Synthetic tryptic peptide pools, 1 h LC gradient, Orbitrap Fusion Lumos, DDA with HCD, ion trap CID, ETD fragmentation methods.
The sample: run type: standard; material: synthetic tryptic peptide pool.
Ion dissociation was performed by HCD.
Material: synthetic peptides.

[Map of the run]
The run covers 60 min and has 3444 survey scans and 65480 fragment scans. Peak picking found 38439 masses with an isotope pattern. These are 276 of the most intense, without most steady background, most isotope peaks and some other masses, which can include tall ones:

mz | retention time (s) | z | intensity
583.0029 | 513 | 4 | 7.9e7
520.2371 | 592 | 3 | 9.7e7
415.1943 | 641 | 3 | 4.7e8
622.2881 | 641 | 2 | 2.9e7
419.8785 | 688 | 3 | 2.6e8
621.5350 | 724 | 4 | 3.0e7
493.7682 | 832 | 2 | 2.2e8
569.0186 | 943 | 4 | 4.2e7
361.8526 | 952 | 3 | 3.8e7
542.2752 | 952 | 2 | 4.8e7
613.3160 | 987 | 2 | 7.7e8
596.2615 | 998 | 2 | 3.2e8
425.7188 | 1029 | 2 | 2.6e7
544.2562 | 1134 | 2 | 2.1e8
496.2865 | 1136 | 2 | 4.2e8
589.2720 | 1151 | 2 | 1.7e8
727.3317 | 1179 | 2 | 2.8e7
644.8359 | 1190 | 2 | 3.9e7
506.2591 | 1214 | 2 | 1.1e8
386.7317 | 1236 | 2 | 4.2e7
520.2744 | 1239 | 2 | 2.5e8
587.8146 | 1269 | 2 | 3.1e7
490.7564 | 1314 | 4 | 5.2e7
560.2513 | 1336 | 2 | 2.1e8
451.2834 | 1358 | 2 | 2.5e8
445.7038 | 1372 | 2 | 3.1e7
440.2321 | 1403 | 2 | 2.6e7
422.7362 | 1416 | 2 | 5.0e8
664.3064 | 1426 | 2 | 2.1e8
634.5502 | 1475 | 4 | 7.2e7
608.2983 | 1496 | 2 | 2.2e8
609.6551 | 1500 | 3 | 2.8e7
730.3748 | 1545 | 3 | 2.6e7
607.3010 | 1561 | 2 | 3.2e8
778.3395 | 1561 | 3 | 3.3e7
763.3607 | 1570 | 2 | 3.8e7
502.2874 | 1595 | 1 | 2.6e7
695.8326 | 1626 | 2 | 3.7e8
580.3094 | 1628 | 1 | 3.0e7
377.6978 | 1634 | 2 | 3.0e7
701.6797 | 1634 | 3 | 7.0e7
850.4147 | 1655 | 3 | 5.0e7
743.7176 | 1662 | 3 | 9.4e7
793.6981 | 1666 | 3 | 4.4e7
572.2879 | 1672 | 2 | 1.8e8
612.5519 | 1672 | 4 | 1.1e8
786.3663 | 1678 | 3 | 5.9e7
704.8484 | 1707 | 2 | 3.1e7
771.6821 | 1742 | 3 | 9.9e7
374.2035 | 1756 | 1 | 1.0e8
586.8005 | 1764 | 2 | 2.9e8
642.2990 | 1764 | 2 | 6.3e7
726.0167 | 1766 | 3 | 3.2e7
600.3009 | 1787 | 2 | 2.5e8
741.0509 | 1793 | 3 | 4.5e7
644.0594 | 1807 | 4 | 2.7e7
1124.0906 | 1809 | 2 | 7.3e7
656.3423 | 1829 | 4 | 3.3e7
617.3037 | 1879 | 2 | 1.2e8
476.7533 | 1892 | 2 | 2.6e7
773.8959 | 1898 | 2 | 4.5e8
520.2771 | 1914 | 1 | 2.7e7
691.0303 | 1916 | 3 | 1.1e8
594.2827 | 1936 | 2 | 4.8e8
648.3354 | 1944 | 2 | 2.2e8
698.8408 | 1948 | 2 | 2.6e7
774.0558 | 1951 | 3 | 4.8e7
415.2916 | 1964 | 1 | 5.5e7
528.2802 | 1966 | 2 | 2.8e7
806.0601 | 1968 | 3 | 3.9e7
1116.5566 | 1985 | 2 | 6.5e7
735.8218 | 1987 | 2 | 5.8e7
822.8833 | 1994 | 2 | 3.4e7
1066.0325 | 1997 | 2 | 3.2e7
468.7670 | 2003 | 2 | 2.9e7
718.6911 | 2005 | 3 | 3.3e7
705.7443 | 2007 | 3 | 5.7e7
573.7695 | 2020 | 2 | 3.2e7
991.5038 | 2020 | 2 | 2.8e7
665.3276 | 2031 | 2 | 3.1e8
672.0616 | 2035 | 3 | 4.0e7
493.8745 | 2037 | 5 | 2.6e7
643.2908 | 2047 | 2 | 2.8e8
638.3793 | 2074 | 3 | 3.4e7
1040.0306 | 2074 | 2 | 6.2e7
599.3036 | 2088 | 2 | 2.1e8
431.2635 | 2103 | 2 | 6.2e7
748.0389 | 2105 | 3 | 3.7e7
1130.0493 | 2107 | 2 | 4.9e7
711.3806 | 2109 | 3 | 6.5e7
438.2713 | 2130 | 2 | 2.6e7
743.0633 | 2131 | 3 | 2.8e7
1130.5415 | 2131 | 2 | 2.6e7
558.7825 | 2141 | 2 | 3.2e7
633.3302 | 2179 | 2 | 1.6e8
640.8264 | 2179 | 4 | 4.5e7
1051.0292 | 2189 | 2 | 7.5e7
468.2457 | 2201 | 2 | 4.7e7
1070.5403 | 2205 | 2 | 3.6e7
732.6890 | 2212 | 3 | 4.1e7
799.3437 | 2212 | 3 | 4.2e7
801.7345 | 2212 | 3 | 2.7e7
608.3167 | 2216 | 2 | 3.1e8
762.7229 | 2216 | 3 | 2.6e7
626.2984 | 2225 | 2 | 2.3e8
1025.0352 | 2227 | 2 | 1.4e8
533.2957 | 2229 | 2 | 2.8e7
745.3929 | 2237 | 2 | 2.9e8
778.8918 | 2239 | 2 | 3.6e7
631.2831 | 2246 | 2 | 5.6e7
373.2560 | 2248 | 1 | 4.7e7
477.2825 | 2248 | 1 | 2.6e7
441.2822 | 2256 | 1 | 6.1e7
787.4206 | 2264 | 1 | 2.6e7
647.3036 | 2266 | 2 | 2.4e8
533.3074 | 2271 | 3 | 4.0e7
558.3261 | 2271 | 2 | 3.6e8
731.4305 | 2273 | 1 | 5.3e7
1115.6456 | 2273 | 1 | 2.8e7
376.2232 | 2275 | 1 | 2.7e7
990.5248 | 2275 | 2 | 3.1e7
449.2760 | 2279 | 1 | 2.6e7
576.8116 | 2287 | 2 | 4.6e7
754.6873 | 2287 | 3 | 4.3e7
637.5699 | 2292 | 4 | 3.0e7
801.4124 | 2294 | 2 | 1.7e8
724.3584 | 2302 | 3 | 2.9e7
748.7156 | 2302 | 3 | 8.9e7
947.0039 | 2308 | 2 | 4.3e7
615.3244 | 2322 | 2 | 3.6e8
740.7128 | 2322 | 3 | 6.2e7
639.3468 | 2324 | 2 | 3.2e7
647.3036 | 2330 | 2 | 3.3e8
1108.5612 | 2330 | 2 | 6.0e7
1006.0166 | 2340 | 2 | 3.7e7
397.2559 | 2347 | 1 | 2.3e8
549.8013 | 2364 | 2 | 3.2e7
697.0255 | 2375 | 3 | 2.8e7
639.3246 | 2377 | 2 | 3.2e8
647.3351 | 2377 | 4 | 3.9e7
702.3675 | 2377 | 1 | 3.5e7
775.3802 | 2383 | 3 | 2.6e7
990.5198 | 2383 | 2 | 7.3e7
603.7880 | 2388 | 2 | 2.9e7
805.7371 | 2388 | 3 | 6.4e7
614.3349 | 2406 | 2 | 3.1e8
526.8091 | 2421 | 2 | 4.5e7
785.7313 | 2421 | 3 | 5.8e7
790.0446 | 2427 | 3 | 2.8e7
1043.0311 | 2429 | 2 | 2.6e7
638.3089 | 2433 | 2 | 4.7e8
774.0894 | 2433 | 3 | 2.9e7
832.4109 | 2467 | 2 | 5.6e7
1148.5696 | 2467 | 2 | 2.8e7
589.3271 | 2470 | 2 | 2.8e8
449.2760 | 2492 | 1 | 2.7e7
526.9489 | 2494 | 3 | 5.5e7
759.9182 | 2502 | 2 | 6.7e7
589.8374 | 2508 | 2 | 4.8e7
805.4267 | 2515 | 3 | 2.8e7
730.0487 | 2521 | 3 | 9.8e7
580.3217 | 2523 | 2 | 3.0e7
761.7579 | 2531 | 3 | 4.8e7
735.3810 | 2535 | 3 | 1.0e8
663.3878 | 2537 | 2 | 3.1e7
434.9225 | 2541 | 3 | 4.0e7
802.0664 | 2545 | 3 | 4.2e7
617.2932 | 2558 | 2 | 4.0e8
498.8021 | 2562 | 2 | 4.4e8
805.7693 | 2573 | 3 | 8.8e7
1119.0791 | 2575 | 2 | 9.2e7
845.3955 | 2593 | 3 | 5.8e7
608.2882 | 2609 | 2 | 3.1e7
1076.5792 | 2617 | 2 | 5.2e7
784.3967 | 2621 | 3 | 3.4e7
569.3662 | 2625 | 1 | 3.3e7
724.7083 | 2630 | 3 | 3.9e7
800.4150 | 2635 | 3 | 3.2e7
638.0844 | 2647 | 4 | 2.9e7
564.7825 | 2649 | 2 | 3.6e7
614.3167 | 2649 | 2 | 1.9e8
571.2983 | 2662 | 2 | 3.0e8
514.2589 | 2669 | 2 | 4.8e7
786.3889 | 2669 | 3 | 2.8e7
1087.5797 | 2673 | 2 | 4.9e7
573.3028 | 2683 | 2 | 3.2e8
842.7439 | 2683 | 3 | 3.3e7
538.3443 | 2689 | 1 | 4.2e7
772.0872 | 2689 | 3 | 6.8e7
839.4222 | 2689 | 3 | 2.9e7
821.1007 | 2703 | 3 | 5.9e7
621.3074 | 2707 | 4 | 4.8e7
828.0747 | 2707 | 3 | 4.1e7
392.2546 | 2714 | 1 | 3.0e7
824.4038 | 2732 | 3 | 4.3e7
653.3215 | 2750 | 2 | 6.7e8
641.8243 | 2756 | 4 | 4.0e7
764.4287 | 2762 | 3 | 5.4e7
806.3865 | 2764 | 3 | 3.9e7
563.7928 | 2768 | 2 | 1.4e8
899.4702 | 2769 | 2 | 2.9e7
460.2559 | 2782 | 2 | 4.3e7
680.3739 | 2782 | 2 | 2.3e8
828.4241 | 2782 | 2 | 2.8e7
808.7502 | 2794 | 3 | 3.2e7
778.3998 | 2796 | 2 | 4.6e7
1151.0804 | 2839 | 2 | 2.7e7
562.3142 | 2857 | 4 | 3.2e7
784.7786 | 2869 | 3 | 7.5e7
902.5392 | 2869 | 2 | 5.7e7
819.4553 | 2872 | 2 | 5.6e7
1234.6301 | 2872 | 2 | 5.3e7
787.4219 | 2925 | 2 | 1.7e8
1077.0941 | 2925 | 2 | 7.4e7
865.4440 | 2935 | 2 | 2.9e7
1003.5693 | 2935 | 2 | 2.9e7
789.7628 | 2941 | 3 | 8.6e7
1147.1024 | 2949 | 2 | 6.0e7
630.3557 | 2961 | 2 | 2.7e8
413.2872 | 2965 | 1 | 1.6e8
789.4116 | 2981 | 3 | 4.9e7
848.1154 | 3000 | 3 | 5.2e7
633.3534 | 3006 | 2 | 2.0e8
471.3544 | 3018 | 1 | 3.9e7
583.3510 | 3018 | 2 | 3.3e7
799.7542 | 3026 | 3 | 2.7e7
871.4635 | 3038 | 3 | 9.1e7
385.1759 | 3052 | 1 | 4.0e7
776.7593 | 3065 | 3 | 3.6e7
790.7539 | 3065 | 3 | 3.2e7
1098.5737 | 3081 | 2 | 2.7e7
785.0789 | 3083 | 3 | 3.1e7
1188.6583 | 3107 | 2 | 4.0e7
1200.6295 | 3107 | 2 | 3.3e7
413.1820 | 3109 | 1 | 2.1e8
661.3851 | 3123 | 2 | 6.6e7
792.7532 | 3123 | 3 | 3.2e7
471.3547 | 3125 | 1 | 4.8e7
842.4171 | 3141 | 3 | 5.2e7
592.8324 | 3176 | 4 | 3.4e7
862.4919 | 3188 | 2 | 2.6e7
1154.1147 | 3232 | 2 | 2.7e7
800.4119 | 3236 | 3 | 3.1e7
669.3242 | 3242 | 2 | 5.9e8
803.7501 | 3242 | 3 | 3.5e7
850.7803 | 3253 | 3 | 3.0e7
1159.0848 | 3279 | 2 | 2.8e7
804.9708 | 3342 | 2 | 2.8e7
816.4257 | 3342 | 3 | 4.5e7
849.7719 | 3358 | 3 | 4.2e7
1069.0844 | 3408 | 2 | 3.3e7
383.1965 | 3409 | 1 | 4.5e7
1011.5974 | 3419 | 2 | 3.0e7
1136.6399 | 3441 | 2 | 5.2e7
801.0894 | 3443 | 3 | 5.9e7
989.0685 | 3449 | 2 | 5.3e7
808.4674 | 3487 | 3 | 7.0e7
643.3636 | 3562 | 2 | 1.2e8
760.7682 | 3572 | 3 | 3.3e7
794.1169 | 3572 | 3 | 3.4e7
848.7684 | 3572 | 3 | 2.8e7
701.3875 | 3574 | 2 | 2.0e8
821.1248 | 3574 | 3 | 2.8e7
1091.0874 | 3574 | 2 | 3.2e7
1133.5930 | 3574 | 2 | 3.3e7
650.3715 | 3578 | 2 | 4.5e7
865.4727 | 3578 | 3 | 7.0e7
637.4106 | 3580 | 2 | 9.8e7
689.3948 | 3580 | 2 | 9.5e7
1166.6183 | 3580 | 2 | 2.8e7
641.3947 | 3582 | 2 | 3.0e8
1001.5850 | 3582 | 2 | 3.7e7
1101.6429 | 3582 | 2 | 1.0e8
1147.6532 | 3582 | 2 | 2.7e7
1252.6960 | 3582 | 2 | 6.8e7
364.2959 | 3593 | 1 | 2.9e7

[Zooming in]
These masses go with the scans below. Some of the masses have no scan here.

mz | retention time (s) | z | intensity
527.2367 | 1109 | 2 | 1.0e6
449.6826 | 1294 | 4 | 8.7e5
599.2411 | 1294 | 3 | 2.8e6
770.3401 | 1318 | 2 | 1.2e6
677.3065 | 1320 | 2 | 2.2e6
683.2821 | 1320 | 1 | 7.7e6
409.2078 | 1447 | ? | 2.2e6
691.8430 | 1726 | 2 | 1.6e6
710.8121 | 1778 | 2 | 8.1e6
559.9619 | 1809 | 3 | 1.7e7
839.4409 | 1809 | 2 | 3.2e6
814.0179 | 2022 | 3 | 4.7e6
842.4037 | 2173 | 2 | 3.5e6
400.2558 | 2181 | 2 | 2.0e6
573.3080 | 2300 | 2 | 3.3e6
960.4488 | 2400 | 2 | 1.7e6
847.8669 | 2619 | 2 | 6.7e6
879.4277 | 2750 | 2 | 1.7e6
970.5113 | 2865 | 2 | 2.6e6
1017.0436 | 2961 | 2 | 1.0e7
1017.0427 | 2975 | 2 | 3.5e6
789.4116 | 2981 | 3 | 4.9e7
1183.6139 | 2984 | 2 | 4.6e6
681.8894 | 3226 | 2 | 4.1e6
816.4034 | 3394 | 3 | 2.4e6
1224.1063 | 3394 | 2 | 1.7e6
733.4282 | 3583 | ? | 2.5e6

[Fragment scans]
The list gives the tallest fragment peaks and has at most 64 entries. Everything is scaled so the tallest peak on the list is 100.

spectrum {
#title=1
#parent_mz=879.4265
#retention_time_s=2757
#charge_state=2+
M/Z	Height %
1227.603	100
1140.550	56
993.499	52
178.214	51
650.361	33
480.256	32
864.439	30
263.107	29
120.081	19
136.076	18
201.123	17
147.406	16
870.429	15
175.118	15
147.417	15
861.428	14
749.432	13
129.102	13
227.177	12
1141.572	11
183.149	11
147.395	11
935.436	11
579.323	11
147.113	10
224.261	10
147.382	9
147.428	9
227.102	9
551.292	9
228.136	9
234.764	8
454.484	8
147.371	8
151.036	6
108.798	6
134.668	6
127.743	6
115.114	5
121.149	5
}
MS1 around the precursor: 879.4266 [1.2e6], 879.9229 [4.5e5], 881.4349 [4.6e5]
Match: SGEGSLSFEDVAVGFTR (fairly confident)
What each peak is: Imm-F (120.081); y1 (175.118); internal SL (201.123); internal AVG (228.136); y4 (480.256); y5 (579.323); y6 (650.361); y7 (749.432); y8 (864.439); p-H2O++ (870.429); y9 (993.499); y10 (1140.550); y10 iso1 (1141.572); y11 (1227.603)

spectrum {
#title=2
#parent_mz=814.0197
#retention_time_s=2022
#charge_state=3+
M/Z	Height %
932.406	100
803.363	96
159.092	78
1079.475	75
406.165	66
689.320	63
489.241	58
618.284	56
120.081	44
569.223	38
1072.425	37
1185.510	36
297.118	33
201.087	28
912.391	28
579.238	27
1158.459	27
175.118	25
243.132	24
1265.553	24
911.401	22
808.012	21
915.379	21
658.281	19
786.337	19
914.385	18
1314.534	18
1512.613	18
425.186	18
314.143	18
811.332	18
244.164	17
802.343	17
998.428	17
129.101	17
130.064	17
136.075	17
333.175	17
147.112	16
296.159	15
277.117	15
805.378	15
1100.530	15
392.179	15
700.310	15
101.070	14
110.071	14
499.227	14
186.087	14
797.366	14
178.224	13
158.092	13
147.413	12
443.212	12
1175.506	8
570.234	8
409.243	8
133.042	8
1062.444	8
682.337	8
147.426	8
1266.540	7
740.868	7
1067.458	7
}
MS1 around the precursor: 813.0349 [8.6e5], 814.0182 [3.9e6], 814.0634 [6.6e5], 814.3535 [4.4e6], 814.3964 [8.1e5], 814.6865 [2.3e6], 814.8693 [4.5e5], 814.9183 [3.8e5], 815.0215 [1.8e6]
Match: QGQQYSHVSC(+57.02)WFENAEGQER (confident)
What each peak is: a1 (101.070); Imm-H (110.071); Imm-F (120.081); Imm-C(cam) (133.042); Imm-Y (136.075); a2 (158.092); Imm-W (159.092); y1 (175.118); b2 (186.087); internal AE (201.087); internal FE (277.117); b3-NH3 (297.118); b3 (314.143); y4 (489.241); b9-H2O++ (499.227); b10-H2O++ (579.238); y5 (618.284); y6 (689.320); y7-NH3 (786.337); y7 (803.363); p-H2O+++ (808.012); b8-NH3 (911.401); y8-NH3 (915.379); y8 (932.406); b9-NH3 (998.428); y9-NH3 (1062.444); y9 (1079.475); b10-NH3 (1158.459); y10 (1265.553); y10 iso1 (1266.540); y12 (1512.613)

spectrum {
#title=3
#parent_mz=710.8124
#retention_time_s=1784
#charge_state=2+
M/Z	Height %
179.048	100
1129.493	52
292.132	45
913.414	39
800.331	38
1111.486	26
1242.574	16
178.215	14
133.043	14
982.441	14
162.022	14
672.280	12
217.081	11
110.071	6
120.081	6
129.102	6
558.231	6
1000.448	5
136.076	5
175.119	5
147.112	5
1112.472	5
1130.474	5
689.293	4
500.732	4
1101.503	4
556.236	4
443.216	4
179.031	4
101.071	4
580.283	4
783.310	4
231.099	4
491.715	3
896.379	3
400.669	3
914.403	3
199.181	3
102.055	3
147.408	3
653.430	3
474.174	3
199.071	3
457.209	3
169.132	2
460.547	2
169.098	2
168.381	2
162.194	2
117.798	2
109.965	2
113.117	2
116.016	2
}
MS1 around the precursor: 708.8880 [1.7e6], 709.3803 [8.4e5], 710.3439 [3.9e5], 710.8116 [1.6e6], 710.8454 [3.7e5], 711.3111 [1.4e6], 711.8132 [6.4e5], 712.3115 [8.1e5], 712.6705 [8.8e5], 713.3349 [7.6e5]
Match: ADFSHNQISEIC(+57.02) (confident)
What each peak is: Imm-Q (101.071); Imm-E (102.055); Imm-H (110.071); Imm-F (120.081); Imm-C(cam) (133.043); y1 (179.048); internal SE-H2O (199.071); internal SE (217.081); y2 (292.132); b7++ (400.669); b8++ (457.209); b9++ (500.732); b5 (558.231); b7-NH3 (783.310); b7 (800.331); b8-NH3 (896.379); b8 (913.414); b8 iso1 (914.403); b9-H2O (982.441); b9 (1000.448); a10 (1101.503); b10-H2O (1111.486); b10-NH3 (1112.472); b10 (1129.493); b11 (1242.574)

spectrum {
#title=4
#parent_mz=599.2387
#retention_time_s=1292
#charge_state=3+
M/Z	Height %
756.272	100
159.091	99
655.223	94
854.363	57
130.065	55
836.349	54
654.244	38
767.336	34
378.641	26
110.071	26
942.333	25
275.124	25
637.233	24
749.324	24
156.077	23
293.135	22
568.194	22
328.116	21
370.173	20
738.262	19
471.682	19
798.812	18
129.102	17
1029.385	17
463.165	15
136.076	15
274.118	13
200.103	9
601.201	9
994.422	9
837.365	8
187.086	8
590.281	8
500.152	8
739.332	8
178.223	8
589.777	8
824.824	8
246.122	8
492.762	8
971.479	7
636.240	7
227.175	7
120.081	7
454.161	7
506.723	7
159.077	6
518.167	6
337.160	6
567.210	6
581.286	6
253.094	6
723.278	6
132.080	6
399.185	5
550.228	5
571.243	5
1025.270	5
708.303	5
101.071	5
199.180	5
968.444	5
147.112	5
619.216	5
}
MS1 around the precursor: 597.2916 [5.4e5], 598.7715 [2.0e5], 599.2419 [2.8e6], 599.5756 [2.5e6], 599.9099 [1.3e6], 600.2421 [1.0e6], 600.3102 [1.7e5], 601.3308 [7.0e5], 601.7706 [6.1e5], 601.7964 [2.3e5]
Match: AQHDDSLSWTSC(+57.02)DHH (confident)
What each peak is: Imm-Q (101.071); Imm-H (110.071); y1 (156.077); Imm-W (159.091); b2 (200.103); internal SW-CO (246.122); internal HD (253.094); internal SW (274.118); y2-H2O (275.124); y2 (293.135); y5++ (328.116); b3 (337.160); y6++ (378.641); y7++ (471.682); internal SC(+57.02)DH (500.152); b5 (567.210); y4 (568.194); b10++ (571.243); b6-H2O (636.240); b6-NH3 (637.233); b6 (654.244); y5 (655.223); y6-H2O (738.262); a7 (739.332); b7-H2O (749.324); y6 (756.272); b7 (767.336); y13++ (798.812); b8-H2O (836.349); b8-H2O iso1 (837.365); b8 (854.363); y7 (942.333); y8 (1029.385)

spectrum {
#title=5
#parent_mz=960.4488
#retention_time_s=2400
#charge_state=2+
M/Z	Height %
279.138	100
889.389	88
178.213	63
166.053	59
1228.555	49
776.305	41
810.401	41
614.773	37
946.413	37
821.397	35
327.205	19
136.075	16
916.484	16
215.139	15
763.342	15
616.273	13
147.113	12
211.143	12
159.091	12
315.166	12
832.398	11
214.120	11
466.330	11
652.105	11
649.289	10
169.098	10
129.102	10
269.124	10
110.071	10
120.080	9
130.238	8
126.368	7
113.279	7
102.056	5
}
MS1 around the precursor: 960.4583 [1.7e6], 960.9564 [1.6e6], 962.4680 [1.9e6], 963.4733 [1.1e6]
Match: HLSDYC(+57.02)IGPNASINVIM(+15.99) (fairly confident)
What each peak is: y1-CH4SO (102.056); Imm-H (110.071); Imm-Y (136.075); y1 (166.053); internal NV (214.120); y2-CH4SO (215.139); internal GPN (269.124); y2 (279.138); internal SIN (315.166); internal INV (327.205); b11++ (614.773); b5 (616.273); b12-H2O++ (649.289); b14-NH3++ (763.342); b6 (776.305); b15++ (821.397); b7 (889.389); b8 (946.413); b11 (1228.555)

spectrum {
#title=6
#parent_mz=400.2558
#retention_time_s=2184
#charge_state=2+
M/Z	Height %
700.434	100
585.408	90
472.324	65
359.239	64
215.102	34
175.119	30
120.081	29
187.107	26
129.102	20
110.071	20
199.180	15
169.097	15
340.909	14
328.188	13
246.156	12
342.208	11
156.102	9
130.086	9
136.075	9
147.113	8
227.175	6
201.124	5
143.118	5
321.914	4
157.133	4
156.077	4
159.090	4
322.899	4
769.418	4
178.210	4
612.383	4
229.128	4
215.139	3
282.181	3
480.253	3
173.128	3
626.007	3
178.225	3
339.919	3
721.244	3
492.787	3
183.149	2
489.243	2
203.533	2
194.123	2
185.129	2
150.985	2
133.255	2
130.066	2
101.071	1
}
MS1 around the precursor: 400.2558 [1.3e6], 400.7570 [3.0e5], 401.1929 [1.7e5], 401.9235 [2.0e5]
Match: VDLLLAR (confident)
What each peak is: internal LA-CO (157.133); y1 (175.119); internal LA (185.129); a2 (187.107); internal LL-CO (199.180); b2 (215.102); internal LL (227.175); y2-NH3 (229.128); y2 (246.156); b3 (328.188); internal DLL (342.208); y3 (359.239); y4 (472.324); y5 (585.408); y6 (700.434)

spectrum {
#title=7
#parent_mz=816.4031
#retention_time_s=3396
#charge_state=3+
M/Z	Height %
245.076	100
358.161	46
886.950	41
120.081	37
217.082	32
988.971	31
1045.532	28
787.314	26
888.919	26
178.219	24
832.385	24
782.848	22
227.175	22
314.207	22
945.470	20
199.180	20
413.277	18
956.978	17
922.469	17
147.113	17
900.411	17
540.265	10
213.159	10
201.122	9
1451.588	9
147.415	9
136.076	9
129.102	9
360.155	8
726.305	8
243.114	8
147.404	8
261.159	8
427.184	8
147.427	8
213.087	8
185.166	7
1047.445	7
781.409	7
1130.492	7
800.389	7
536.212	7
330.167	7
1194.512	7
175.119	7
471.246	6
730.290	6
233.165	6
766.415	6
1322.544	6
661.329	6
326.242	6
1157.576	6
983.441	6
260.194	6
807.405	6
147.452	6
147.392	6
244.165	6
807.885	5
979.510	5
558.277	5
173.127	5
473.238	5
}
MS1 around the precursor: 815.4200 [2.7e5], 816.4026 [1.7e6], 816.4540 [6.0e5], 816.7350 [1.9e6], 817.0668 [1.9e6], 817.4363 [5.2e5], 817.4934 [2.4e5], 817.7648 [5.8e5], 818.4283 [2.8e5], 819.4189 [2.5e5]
Match: DEIISLLVLEQFM(+15.99)IGGHC(+57.02)NDK (confident)
What each peak is: Imm-F (120.081); y1-H2O (129.102); y1 (147.113); internal IS-CO (173.127); internal LV-CO (185.166); internal II-CO (199.180); internal IS (201.122); internal LV (213.159); a2 (217.082); internal II (227.175); b2 (245.076); internal IIS (314.207); internal LLV (326.242); a3 (330.167); b3 (358.161); internal SLLV (413.277); b4 (471.246); y4 (536.212); b5-H2O (540.265); b5 (558.277); y12++ (726.305); y6 (730.290); b7-H2O (766.415); y13++ (782.848); y7 (787.314); y14-CH4SO++ (800.389); y14++ (832.385); y15++ (888.919); y8 (900.411); y16++ (945.470); y17-CH4SO++ (956.978); y9-CH4SO (983.441); y17++ (988.971); y18++ (1045.532); y9 (1047.445); y10-CH4SO (1130.492); y20-H2O++ (1157.576); y10 (1194.512); y11 (1322.544); y12 (1451.588)

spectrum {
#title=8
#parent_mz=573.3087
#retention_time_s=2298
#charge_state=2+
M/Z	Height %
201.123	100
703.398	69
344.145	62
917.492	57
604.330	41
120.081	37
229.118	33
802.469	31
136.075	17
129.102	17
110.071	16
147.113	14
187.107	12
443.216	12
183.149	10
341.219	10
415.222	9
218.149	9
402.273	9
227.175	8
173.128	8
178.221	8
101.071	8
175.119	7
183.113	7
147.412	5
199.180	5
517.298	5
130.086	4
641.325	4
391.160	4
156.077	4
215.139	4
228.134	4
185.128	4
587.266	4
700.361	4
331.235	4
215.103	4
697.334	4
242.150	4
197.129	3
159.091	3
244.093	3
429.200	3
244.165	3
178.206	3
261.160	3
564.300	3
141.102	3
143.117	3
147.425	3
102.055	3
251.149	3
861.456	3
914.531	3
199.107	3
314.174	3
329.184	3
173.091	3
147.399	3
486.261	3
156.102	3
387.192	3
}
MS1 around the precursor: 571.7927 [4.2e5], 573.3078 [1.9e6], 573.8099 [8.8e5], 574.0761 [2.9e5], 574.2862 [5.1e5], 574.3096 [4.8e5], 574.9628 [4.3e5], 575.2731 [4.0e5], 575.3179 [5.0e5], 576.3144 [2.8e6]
Match: DLDVVSDALAK (confident)
What each peak is: y1-H2O (129.102); y1-NH3 (130.086); y1 (147.113); internal AL (185.128); internal VS (187.107); a2 (201.123); internal DV (215.103); y2 (218.149); b2 (229.118); internal DVV (314.174); y3 (331.235); b3 (344.145); internal SDAL (387.192); y4 (402.273); a4 (415.222); b4 (443.216); y5 (517.298); p-H2O++ (564.300); y6 (604.330); y7 (703.398); y8 (802.469); y9 (917.492)

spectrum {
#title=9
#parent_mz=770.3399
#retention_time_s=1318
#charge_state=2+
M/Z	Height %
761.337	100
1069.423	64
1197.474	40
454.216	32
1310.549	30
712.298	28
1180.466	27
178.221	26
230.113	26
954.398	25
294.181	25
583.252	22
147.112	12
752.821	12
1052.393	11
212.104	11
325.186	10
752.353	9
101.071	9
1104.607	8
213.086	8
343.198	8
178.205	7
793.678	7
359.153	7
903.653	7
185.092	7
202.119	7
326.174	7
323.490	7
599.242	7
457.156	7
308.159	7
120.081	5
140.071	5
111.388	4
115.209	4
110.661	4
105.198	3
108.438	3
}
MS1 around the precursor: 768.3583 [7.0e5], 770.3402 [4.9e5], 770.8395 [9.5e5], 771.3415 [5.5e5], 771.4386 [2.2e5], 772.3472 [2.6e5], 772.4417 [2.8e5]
Match: QTLQDNQEEC(+57.02)FK (confident)
What each peak is: a1 (101.071); Imm-F (120.081); y1 (147.112); a2 (202.119); b2-H2O (212.104); b2-NH3 (213.086); b2 (230.113); y2 (294.181); b3-H2O (325.186); b3-NH3 (326.174); b3 (343.198); y3 (454.216); y4 (583.252); y9++ (599.242); y5 (712.298); p-H2O++ (761.337); y7 (954.398); y8-NH3 (1052.393); y8 (1069.423); y9-NH3 (1180.466); y9 (1197.474); y10 (1310.549)

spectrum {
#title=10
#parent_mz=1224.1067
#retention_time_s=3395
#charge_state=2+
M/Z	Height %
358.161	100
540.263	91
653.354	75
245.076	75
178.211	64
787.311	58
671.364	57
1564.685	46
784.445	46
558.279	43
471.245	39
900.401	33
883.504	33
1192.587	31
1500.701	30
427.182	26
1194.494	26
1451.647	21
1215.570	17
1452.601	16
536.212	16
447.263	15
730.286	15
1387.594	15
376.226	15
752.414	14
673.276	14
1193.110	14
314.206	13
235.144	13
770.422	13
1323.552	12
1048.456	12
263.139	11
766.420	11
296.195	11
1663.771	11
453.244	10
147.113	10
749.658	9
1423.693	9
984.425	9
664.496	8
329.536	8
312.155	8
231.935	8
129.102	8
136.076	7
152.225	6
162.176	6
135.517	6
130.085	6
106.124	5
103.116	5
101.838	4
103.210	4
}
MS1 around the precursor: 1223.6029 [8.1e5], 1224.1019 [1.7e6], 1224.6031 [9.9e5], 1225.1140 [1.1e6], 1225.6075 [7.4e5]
The same neutral mass as scan 7, in a different charge state and at about the same time. Shared peaks include scan 7's b4, b5, y1, y4, y6, y7, y8 and y10.
Match: DEIISLLVLEQFM(+15.99)IGGHC(+57.02)NDK (confident)
What each peak is: y1-H2O (129.102); y1-NH3 (130.085); y1 (147.113); b2 (245.076); internal IIS-H2O (296.195); internal IIS (314.206); b3 (358.161); b4-H2O (453.244); b4 (471.245); y4 (536.212); b5-H2O (540.263); b5 (558.279); b6-H2O (653.354); b6 (671.364); y5 (673.276); y6 (730.286); b7-H2O (766.420); b7 (784.445); y7 (787.311); b8 (883.504); y8 (900.401); y10 (1194.494); p-NH3++ (1215.570); y12-CH4SO (1387.594); y13-CH4SO (1500.701); y13 (1564.685); y14 (1663.771)

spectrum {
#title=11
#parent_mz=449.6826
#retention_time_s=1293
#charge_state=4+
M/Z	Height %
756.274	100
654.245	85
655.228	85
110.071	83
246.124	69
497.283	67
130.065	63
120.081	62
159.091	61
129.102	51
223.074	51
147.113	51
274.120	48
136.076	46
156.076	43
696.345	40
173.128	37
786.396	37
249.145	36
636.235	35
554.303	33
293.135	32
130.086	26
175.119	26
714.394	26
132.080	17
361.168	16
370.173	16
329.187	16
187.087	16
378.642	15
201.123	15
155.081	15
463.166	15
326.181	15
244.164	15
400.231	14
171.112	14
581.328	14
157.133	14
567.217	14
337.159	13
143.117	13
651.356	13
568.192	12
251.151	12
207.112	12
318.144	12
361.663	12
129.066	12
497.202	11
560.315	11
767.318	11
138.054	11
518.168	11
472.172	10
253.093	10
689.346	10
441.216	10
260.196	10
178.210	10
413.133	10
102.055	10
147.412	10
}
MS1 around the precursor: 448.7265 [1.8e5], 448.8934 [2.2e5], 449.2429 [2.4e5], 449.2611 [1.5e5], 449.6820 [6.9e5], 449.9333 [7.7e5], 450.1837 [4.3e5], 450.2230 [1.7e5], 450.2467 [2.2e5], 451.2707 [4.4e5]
Same neutral mass as scan 4, in a different charge state and at about the same time. Recurring here: scan 4's b5, b6, y1, y2, y4, y5, y6 and y6++.
Match: AQHDDSLSWTSC(+57.02)DHH (confident)
What each peak is: Imm-H (110.071); y1 (156.076); Imm-W (159.091); y2 (293.135); b3 (337.159); y6++ (378.642); b5 (567.217); y4 (568.192); b6-H2O (636.235); b6 (654.245); y5 (655.228); y6 (756.274); b7 (767.318)

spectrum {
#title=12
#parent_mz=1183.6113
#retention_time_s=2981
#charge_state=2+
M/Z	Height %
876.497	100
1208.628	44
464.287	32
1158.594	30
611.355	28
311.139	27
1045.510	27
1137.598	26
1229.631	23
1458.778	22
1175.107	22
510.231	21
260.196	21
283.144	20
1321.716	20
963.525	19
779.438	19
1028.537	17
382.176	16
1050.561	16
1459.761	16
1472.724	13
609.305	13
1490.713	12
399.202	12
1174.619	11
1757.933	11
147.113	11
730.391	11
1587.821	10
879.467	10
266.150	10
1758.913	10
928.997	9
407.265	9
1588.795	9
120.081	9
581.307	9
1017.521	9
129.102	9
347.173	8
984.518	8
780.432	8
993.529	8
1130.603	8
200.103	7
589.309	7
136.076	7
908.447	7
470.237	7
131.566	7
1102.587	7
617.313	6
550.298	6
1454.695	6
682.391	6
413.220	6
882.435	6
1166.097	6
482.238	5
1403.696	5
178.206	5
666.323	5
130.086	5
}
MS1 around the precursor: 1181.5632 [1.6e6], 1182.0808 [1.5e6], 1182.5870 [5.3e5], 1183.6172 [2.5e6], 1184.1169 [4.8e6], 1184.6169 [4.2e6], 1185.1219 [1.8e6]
Match: YFAQVGLEHLASSSPPAFGFLK (confident)
What each peak is: Imm-F (120.081); y1-H2O (129.102); y1-NH3 (130.086); Imm-Y (136.076); y1 (147.113); internal AQ (200.103); y2 (260.196); internal PPA (266.150); a2 (283.144); b2 (311.139); internal FAQ (347.173); b3 (382.176); y3 (407.265); internal PPAF (413.220); y4 (464.287); internal PPAFG (470.237); a4 (482.238); b4 (510.231); a5 (581.307); b5 (609.305); y5 (611.355); internal PPAFGF (617.313); b6 (666.323); y6 (682.391); y8 (876.497); y17++ (879.467); b8 (908.447); y18++ (928.997); y9 (963.525); y19-NH3++ (984.518); a9 (1017.521); y20++ (1028.537); b9 (1045.510); y10 (1050.561); a10 (1130.603); y11 (1137.598); b10 (1158.594); p-H2O++ (1174.619); p-NH3++ (1175.107); y12 (1208.628); b11 (1229.631); y13 (1321.716); b13 (1403.696); y14 (1458.778); y14 iso1 (1459.761); b14-H2O (1472.724); b14 (1490.713); y17 (1757.933); y17 iso1 (1758.913)

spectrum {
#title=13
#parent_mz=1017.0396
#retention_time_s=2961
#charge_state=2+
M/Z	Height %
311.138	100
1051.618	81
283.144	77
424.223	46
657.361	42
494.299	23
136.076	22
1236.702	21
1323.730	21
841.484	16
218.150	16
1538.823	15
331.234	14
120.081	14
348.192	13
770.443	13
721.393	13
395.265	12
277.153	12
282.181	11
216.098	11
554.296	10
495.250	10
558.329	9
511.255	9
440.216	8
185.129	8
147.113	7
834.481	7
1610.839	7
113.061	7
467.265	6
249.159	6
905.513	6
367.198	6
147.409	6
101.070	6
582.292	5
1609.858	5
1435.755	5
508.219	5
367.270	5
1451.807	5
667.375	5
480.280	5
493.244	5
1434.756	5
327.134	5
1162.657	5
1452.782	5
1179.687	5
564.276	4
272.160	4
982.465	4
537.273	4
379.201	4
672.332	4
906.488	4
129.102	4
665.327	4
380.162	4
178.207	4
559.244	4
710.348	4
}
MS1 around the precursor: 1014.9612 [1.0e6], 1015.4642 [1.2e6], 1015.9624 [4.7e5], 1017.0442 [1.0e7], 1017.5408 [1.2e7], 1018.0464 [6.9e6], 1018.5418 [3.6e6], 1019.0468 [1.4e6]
Match: FYLASQSGQPLAIYYLAK (confident)
What each peak is: Imm-Q (101.070); Imm-F (120.081); y1-H2O (129.102); Imm-Y (136.076); y1 (147.113); internal LA (185.129); internal SQ (216.098); y2 (218.150); internal YL-CO (249.159); internal LAS (272.160); internal YL (277.153); internal PLA (282.181); a2 (283.144); b2 (311.138); internal YY (327.134); y3 (331.234); internal YLA (348.192); internal PLAI (395.265); b3 (424.223); internal IYY (440.216); y4 (494.299); internal AIYY (511.255); a5 (554.296); internal PLAIY (558.329); b5-H2O (564.276); b5 (582.292); y5 (657.361); b6 (710.348); internal PLAIYY (721.393); y6 (770.443); y7 (841.484); b9 (982.465); y9 (1051.618); y10-NH3 (1162.657); y10 (1179.687); y11 (1236.702); y12 (1323.730); y13-NH3 (1434.756); y13-NH3 iso1 (1435.755); y13 (1451.807); y14 (1538.823); y15 (1609.858); y15 iso1 (1610.839)

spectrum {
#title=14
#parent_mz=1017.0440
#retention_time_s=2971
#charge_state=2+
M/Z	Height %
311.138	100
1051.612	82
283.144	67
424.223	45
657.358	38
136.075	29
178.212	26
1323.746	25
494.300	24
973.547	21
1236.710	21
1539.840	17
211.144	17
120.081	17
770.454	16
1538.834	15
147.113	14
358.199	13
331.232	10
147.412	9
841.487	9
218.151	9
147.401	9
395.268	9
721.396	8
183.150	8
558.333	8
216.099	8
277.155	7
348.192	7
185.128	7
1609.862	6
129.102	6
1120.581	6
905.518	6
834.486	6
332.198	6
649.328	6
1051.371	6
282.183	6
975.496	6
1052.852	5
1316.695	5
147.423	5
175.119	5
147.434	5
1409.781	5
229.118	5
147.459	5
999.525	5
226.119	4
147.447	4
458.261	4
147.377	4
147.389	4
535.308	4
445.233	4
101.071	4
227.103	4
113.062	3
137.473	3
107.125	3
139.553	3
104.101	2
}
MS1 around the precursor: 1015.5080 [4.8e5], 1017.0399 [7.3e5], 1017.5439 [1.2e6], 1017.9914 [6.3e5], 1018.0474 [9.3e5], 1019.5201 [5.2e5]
Same precursor as scan 13 and at about the same time. The peaks in common include scan 13's y5, y6, y7, y9, y11, y12, y14 and y15.
Match: FYLASQSGQPLAIYYLAK (confident)
What each peak is: Imm-Q (101.071); Imm-F (120.081); y1-H2O (129.102); Imm-Y (136.075); y1 (147.113); internal PL-CO (183.150); internal LA (185.128); internal PL (211.144); internal SQ (216.099); y2 (218.151); internal QP (226.119); internal YL (277.155); internal PLA (282.183); a2 (283.144); b2 (311.138); y3 (331.232); internal YLA (348.192); internal PLAI (395.268); b3 (424.223); y4 (494.300); internal PLAIY (558.333); y5 (657.358); internal PLAIYY (721.396); y6 (770.454); y7 (841.487); y9 (1051.612); y11 (1236.710); y12 (1323.746); y14 (1538.834); b14 (1539.840); y15 (1609.862)

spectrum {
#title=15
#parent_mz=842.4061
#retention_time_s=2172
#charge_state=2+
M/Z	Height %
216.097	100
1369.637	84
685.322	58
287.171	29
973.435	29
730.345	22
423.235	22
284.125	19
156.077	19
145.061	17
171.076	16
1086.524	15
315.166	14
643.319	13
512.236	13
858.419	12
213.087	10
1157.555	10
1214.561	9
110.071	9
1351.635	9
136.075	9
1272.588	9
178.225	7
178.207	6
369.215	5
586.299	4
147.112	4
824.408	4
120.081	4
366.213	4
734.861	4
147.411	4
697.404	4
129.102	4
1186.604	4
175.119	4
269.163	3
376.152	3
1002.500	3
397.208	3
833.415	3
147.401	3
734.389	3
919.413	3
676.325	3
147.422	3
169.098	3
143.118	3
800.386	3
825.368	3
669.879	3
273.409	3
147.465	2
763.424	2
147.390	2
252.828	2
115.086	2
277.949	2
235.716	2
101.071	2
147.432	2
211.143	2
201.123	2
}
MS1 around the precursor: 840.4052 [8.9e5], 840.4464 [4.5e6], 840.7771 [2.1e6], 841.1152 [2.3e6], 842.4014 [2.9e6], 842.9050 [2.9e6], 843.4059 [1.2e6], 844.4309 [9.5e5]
Match: SGAVPDALDQSGYGPLH (confident)
What each peak is: Imm-Q (101.071); Imm-H (110.071); Imm-Y (136.075); b2 (145.061); y1 (156.077); internal PL (211.143); internal PD (213.087); b3 (216.097); y2 (269.163); internal PDA (284.125); a4 (287.171); b4 (315.166); y3 (366.213); internal PDAL (397.208); y4 (423.235); internal PDALD (512.236); y5 (586.299); y6 (643.319); y13-H2O++ (676.325); y13++ (685.322); y7 (730.345); y14++ (734.861); y8 (858.419); y9 (973.435); y10 (1086.524); y11 (1157.555); y12 (1272.588); y13-H2O (1351.635); y13 (1369.637)

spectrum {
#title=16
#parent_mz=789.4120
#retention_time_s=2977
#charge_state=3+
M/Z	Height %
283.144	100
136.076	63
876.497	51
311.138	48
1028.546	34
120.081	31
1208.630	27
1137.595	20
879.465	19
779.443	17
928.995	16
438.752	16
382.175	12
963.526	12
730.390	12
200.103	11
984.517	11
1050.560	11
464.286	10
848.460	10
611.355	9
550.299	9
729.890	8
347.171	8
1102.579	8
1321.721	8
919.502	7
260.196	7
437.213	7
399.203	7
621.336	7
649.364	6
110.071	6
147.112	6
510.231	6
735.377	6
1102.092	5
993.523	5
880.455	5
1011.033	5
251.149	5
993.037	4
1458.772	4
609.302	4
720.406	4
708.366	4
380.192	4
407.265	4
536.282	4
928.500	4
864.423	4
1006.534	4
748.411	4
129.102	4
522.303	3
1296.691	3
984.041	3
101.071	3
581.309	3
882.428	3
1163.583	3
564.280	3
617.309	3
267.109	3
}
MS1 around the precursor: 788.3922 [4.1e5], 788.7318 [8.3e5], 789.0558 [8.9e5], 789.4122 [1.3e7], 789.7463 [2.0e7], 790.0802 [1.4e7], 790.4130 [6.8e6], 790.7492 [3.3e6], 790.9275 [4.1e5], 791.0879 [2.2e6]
The same neutral mass as scan 12, in a different charge state and at about the same time. The peaks in common include that scan's y10, y11, y12, y13, y14, y17++, y18++ and y20++.
Match: YFAQVGLEHLASSSPPAFGFLK (confident)
What each peak is: Imm-Q (101.071); Imm-H (110.071); Imm-F (120.081); y1-H2O (129.102); Imm-Y (136.076); y1 (147.112); internal AQ (200.103); internal HL (251.149); y2 (260.196); internal EH (267.109); a2 (283.144); b2 (311.138); internal FAQ (347.171); internal LEH (380.192); b3 (382.175); y3 (407.265); internal GLEH (437.213); y8++ (438.752); y4 (464.286); b4 (510.231); a5 (581.309); b5 (609.302); y5 (611.355); internal PPAFGF (617.309); y14++ (729.890); y14++ iso1 (730.390); y7 (779.443); y8 (876.497); y17++ (879.465); y18++ (928.995); y9 (963.526); y19-NH3++ (984.517); y20++ (1028.546); y10 (1050.560); y11 (1137.595); y12 (1208.630); y13 (1321.721); y14 (1458.772)

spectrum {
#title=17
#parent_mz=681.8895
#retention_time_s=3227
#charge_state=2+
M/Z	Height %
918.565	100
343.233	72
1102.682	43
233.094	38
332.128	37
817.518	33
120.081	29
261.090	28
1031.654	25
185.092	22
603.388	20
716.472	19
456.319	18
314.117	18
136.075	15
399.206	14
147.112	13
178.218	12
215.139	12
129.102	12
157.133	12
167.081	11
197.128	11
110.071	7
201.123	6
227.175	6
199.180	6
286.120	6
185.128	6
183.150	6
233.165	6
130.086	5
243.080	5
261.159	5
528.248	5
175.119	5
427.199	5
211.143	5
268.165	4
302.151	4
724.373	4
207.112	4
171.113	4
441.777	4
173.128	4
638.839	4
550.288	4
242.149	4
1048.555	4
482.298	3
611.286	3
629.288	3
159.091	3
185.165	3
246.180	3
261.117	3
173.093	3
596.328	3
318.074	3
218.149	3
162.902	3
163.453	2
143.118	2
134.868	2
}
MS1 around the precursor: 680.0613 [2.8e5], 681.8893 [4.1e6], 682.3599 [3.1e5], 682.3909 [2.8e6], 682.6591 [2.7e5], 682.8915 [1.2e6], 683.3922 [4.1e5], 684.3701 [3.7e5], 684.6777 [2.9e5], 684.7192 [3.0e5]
Match: EMAITTLFLPVK (confident)
What each peak is: Imm-F (120.081); y1-H2O (129.102); y1-NH3 (130.086); y1 (147.112); internal AI-CO (157.133); internal LP-CO (183.150); internal AI (185.128); internal PV (197.128); internal LP (211.143); internal IT (215.139); a2 (233.094); internal LF-CO (233.165); b2-H2O (243.080); y2 (246.180); b2 (261.090); internal LF (261.159); b3-H2O (314.117); b3 (332.128); y3 (343.233); b4-H2O (427.199); y4 (456.319); b5-H2O (528.248); y5 (603.388); b6-H2O (629.288); y6 (716.472); y7 (817.518); y8 (918.565); y9 (1031.654); y10 (1102.682)

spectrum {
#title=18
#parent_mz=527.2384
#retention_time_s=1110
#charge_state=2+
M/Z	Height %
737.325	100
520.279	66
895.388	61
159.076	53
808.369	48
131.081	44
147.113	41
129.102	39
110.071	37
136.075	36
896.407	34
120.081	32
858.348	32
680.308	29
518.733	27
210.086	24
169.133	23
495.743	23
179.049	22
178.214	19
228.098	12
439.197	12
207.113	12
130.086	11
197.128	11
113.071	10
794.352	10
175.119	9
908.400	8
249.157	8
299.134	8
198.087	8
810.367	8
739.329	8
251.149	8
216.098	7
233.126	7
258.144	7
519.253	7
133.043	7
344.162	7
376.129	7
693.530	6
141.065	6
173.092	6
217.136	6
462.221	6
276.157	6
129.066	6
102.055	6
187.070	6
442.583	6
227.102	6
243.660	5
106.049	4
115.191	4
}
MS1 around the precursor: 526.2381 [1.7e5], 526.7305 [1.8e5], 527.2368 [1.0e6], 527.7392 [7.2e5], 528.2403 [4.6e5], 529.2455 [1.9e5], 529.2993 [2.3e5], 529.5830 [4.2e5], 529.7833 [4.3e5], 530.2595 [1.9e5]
Match: GTSAGC(+57.02)PFEK (confident)
What each peak is: Imm-E (102.055); Imm-F (120.081); internal AG (129.066); y1-H2O (129.102); y1-NH3 (130.086); a2 (131.081); Imm-C(cam) (133.043); b2-H2O (141.065); y1 (147.113); b2 (159.076); internal SAG-H2O (198.087); internal SAG (216.098); b3-H2O (228.098); y2-H2O (258.144); y2 (276.157); b4-H2O (299.134); internal SAGC(+57.02) (376.129); y8-H2O++ (439.197); p-NH3++ (518.733); y4 (520.279); y5 (680.308); y6 (737.325); y7 (808.369); y8 (895.388); y8 iso1 (896.407)

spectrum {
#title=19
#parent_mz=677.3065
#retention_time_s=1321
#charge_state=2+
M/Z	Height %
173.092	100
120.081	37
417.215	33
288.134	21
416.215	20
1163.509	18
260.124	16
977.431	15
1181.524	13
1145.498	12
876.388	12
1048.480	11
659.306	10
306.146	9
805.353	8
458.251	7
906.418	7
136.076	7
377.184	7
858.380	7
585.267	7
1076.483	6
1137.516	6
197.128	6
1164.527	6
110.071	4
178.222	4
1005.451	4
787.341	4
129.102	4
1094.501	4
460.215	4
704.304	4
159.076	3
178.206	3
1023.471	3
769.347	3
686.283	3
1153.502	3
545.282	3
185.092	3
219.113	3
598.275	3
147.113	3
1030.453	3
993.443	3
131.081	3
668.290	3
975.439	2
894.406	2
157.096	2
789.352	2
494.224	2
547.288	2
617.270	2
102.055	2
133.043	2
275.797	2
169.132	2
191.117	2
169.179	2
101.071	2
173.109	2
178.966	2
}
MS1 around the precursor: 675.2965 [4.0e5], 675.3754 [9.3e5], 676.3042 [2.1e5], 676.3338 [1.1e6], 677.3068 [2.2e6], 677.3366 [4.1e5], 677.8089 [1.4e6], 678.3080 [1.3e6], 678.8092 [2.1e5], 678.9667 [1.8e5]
Match: ASFATYQHSTSPG (confident)
What each peak is: Imm-Q (101.071); Imm-H (110.071); Imm-F (120.081); a2 (131.081); Imm-Y (136.076); internal SP-CO (157.096); b2 (159.076); y2 (173.092); internal SP (185.092); internal FA-CO (191.117); internal FA (219.113); y3 (260.124); b3-H2O (288.134); b3 (306.146); b4 (377.184); b5-H2O (460.215); y6 (585.267); y11++ (598.275); p-H2O++ (668.290); b7 (769.347); y8-H2O (858.380); y8 (876.388); b8 (906.418); b9-H2O (975.439); y9 (977.431); b9 (993.443); y10-H2O (1030.453); y10 (1048.480); b10-H2O (1076.483); b10 (1094.501); b11-H2O (1163.509); b11-NH3 (1164.527); b11 (1181.524)

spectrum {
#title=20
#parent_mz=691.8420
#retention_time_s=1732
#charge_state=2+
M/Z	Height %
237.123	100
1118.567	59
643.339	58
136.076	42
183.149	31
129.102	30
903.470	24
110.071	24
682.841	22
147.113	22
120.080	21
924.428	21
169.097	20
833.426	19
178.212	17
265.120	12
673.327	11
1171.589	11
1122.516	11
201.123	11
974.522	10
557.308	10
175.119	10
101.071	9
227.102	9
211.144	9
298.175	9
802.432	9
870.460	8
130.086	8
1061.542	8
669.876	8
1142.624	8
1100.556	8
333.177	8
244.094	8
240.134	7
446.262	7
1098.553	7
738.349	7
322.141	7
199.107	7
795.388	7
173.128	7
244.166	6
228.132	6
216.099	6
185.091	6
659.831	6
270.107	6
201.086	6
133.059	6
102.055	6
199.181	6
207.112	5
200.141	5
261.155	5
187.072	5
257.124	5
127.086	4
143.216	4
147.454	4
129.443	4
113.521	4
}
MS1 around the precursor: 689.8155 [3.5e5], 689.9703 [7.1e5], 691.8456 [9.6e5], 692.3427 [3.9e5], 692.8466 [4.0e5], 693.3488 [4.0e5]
Match: TYGSATQDLIGEK (confident)
What each peak is: Imm-Q (101.071); Imm-E (102.055); y1-H2O (129.102); y1-NH3 (130.086); Imm-Y (136.076); y1 (147.113); internal GSA (216.099); a2 (237.123); b2 (265.120); b3 (322.141); y3 (333.177); y4 (446.262); p-H2O++ (682.841); y7 (802.432); y8 (903.470); y9 (974.522); y10 (1061.542); y11-H2O (1100.556); y11 (1118.567)

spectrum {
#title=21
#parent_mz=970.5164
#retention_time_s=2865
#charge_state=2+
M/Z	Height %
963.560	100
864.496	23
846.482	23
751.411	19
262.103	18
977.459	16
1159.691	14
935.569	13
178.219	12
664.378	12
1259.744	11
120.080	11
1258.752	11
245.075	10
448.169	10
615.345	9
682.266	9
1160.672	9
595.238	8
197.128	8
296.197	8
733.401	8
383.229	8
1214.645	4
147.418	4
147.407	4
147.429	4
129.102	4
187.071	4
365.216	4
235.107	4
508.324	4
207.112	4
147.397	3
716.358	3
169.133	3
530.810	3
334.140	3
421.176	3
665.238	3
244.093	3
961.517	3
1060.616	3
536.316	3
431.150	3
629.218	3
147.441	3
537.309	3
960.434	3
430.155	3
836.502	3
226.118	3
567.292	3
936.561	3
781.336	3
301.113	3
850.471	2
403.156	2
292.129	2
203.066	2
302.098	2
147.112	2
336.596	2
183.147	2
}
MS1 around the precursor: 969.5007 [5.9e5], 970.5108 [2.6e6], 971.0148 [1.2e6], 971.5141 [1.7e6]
Match: IALTHGASLVPVVSFGENE (fairly confident)
What each peak is: Imm-F (120.080); internal VP-CO (169.133); internal GE (187.071); internal VP (197.128); internal SF-CO (207.112); internal SF (235.107); y2-H2O (244.093); y2-NH3 (245.075); y2 (262.103); internal SFG (292.129); internal VPV (296.197); internal GEN (301.113); internal FGE (334.140); internal PVVS (383.229); internal SFGE (421.176); y4-H2O (430.155); y4 (448.169); a5 (508.324); b11++ (530.810); b5 (536.316); y5 (595.238); b7 (664.378); y6-NH3 (665.238); y6 (682.266); b8-H2O (733.401); b8 (751.411); y7 (781.336); a9 (836.502); b9-H2O (846.482); b9 (864.496); a10 (935.569); a10 iso1 (936.561); y9-NH3 (960.434); p-H2O++ (961.517); b10 (963.560); y9 (977.459); b11 (1060.616); b12 (1159.691); b13 (1258.752); b13 iso1 (1259.744)

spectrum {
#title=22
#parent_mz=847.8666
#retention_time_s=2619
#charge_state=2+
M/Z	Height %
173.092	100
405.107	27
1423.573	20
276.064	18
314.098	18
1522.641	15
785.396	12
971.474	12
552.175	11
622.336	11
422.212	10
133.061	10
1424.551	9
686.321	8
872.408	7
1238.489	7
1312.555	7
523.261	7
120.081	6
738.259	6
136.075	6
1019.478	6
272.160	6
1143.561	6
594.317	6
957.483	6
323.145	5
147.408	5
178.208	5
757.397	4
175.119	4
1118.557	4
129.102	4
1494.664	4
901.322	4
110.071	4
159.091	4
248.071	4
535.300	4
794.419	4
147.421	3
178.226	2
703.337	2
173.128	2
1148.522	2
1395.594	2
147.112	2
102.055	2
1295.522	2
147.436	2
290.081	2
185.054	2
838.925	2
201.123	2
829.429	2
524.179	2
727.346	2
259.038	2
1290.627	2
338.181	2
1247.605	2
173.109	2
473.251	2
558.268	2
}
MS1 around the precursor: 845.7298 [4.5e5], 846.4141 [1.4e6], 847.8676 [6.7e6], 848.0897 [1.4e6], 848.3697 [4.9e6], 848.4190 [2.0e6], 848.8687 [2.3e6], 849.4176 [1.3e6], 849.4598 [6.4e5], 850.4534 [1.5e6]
Match: DC(+57.02)EFWYSLHGQVPG (confident)
What each peak is: Imm-E (102.055); Imm-H (110.071); Imm-F (120.081); Imm-Y (136.075); Imm-W (159.091); y2 (173.092); internal SL-CO (173.128); internal SL (201.123); a2 (248.071); y3 (272.160); b2 (276.064); internal C(+57.02)E (290.081); internal HGQ (323.145); internal SLH (338.181); b3 (405.107); internal HGQV (422.212); a4 (524.179); b4 (552.175); b5 (738.259); y8 (794.419); b6 (901.322); y9 (957.483); y10 (1143.561); b9 (1238.489); y11 (1290.627); b10 (1295.522); a11 (1395.594); b11 (1423.573); a12 (1494.664); b12 (1522.641)

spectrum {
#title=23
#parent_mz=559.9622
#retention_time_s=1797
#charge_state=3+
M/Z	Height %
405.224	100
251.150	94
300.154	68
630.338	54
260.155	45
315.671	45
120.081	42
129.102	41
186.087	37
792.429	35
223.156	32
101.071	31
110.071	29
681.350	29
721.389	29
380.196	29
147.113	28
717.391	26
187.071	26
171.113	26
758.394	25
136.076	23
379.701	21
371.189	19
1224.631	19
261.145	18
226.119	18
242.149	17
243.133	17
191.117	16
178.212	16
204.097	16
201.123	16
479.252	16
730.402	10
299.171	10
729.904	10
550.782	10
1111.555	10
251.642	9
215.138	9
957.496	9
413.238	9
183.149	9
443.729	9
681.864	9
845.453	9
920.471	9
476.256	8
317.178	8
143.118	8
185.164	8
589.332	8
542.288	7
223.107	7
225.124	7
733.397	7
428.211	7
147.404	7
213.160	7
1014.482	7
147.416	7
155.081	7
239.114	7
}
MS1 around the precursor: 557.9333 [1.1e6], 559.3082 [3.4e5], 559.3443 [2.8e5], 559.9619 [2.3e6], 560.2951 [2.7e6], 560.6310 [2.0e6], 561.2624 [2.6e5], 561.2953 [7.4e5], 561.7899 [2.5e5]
Match: HLPGPQQQAFKELQG (confident)
What each peak is: Imm-Q (101.071); Imm-H (110.071); Imm-F (120.081); internal PG (155.081); y2-H2O (186.087); y2-NH3 (187.071); y2 (204.097); internal EL-CO (215.138); a2 (223.156); internal EL-H2O (225.124); internal PQ (226.119); internal LQ (242.149); internal EL (243.133); b2 (251.150); b5++ (251.642); y3-H2O (299.171); y3-NH3 (300.154); b6++ (315.671); y3 (317.178); b7-NH3++ (371.189); b7++ (379.701); internal PGPQ (380.196); b4 (405.224); y4-H2O (428.211); b8++ (443.729); internal AFKE (476.256); b9++ (479.252); b6 (630.338); b12++ (681.350); y6 (721.389); a7 (730.402); b7 (758.394); y7 (792.429); b9 (957.496)

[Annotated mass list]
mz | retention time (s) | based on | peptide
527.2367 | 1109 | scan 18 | GTSAGC(+57.02)PFEK
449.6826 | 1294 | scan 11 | AQHDDSLSWTSC(+57.02)DHH
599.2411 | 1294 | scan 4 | AQHDDSLSWTSC(+57.02)DHH
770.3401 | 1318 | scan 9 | QTLQDNQEEC(+57.02)FK
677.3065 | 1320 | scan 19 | ASFATYQHSTSPG
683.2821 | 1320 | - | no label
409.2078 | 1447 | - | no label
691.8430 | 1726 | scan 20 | TYGSATQDLIGEK
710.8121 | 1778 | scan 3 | ADFSHNQISEIC(+57.02)
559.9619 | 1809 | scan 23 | HLPGPQQQAFKELQG
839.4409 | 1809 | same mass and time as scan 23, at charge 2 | HLPGPQQQAFKELQG
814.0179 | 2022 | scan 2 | QGQQYSHVSC(+57.02)WFENAEGQER
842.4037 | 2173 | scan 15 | SGAVPDALDQSGYGPLH
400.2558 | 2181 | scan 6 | VDLLLAR
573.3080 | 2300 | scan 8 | DLDVVSDALAK
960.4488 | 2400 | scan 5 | HLSDYC(+57.02)IGPNASINVIM(+15.99)
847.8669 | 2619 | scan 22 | DC(+57.02)EFWYSLHGQVPG
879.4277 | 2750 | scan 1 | SGEGSLSFEDVAVGFTR
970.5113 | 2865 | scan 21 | IALTHGASLVPVVSFGENE
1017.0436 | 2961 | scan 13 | FYLASQSGQPLAIYYLAK
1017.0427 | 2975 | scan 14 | FYLASQSGQPLAIYYLAK
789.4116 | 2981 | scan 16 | YFAQVGLEHLASSSPPAFGFLK
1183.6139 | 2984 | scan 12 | YFAQVGLEHLASSSPPAFGFLK
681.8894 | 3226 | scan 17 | EMAITTLFLPVK
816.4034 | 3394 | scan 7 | DEIISLLVLEQFM(+15.99)IGGHC(+57.02)NDK
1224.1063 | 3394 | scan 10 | DEIISLLVLEQFM(+15.99)IGGHC(+57.02)NDK
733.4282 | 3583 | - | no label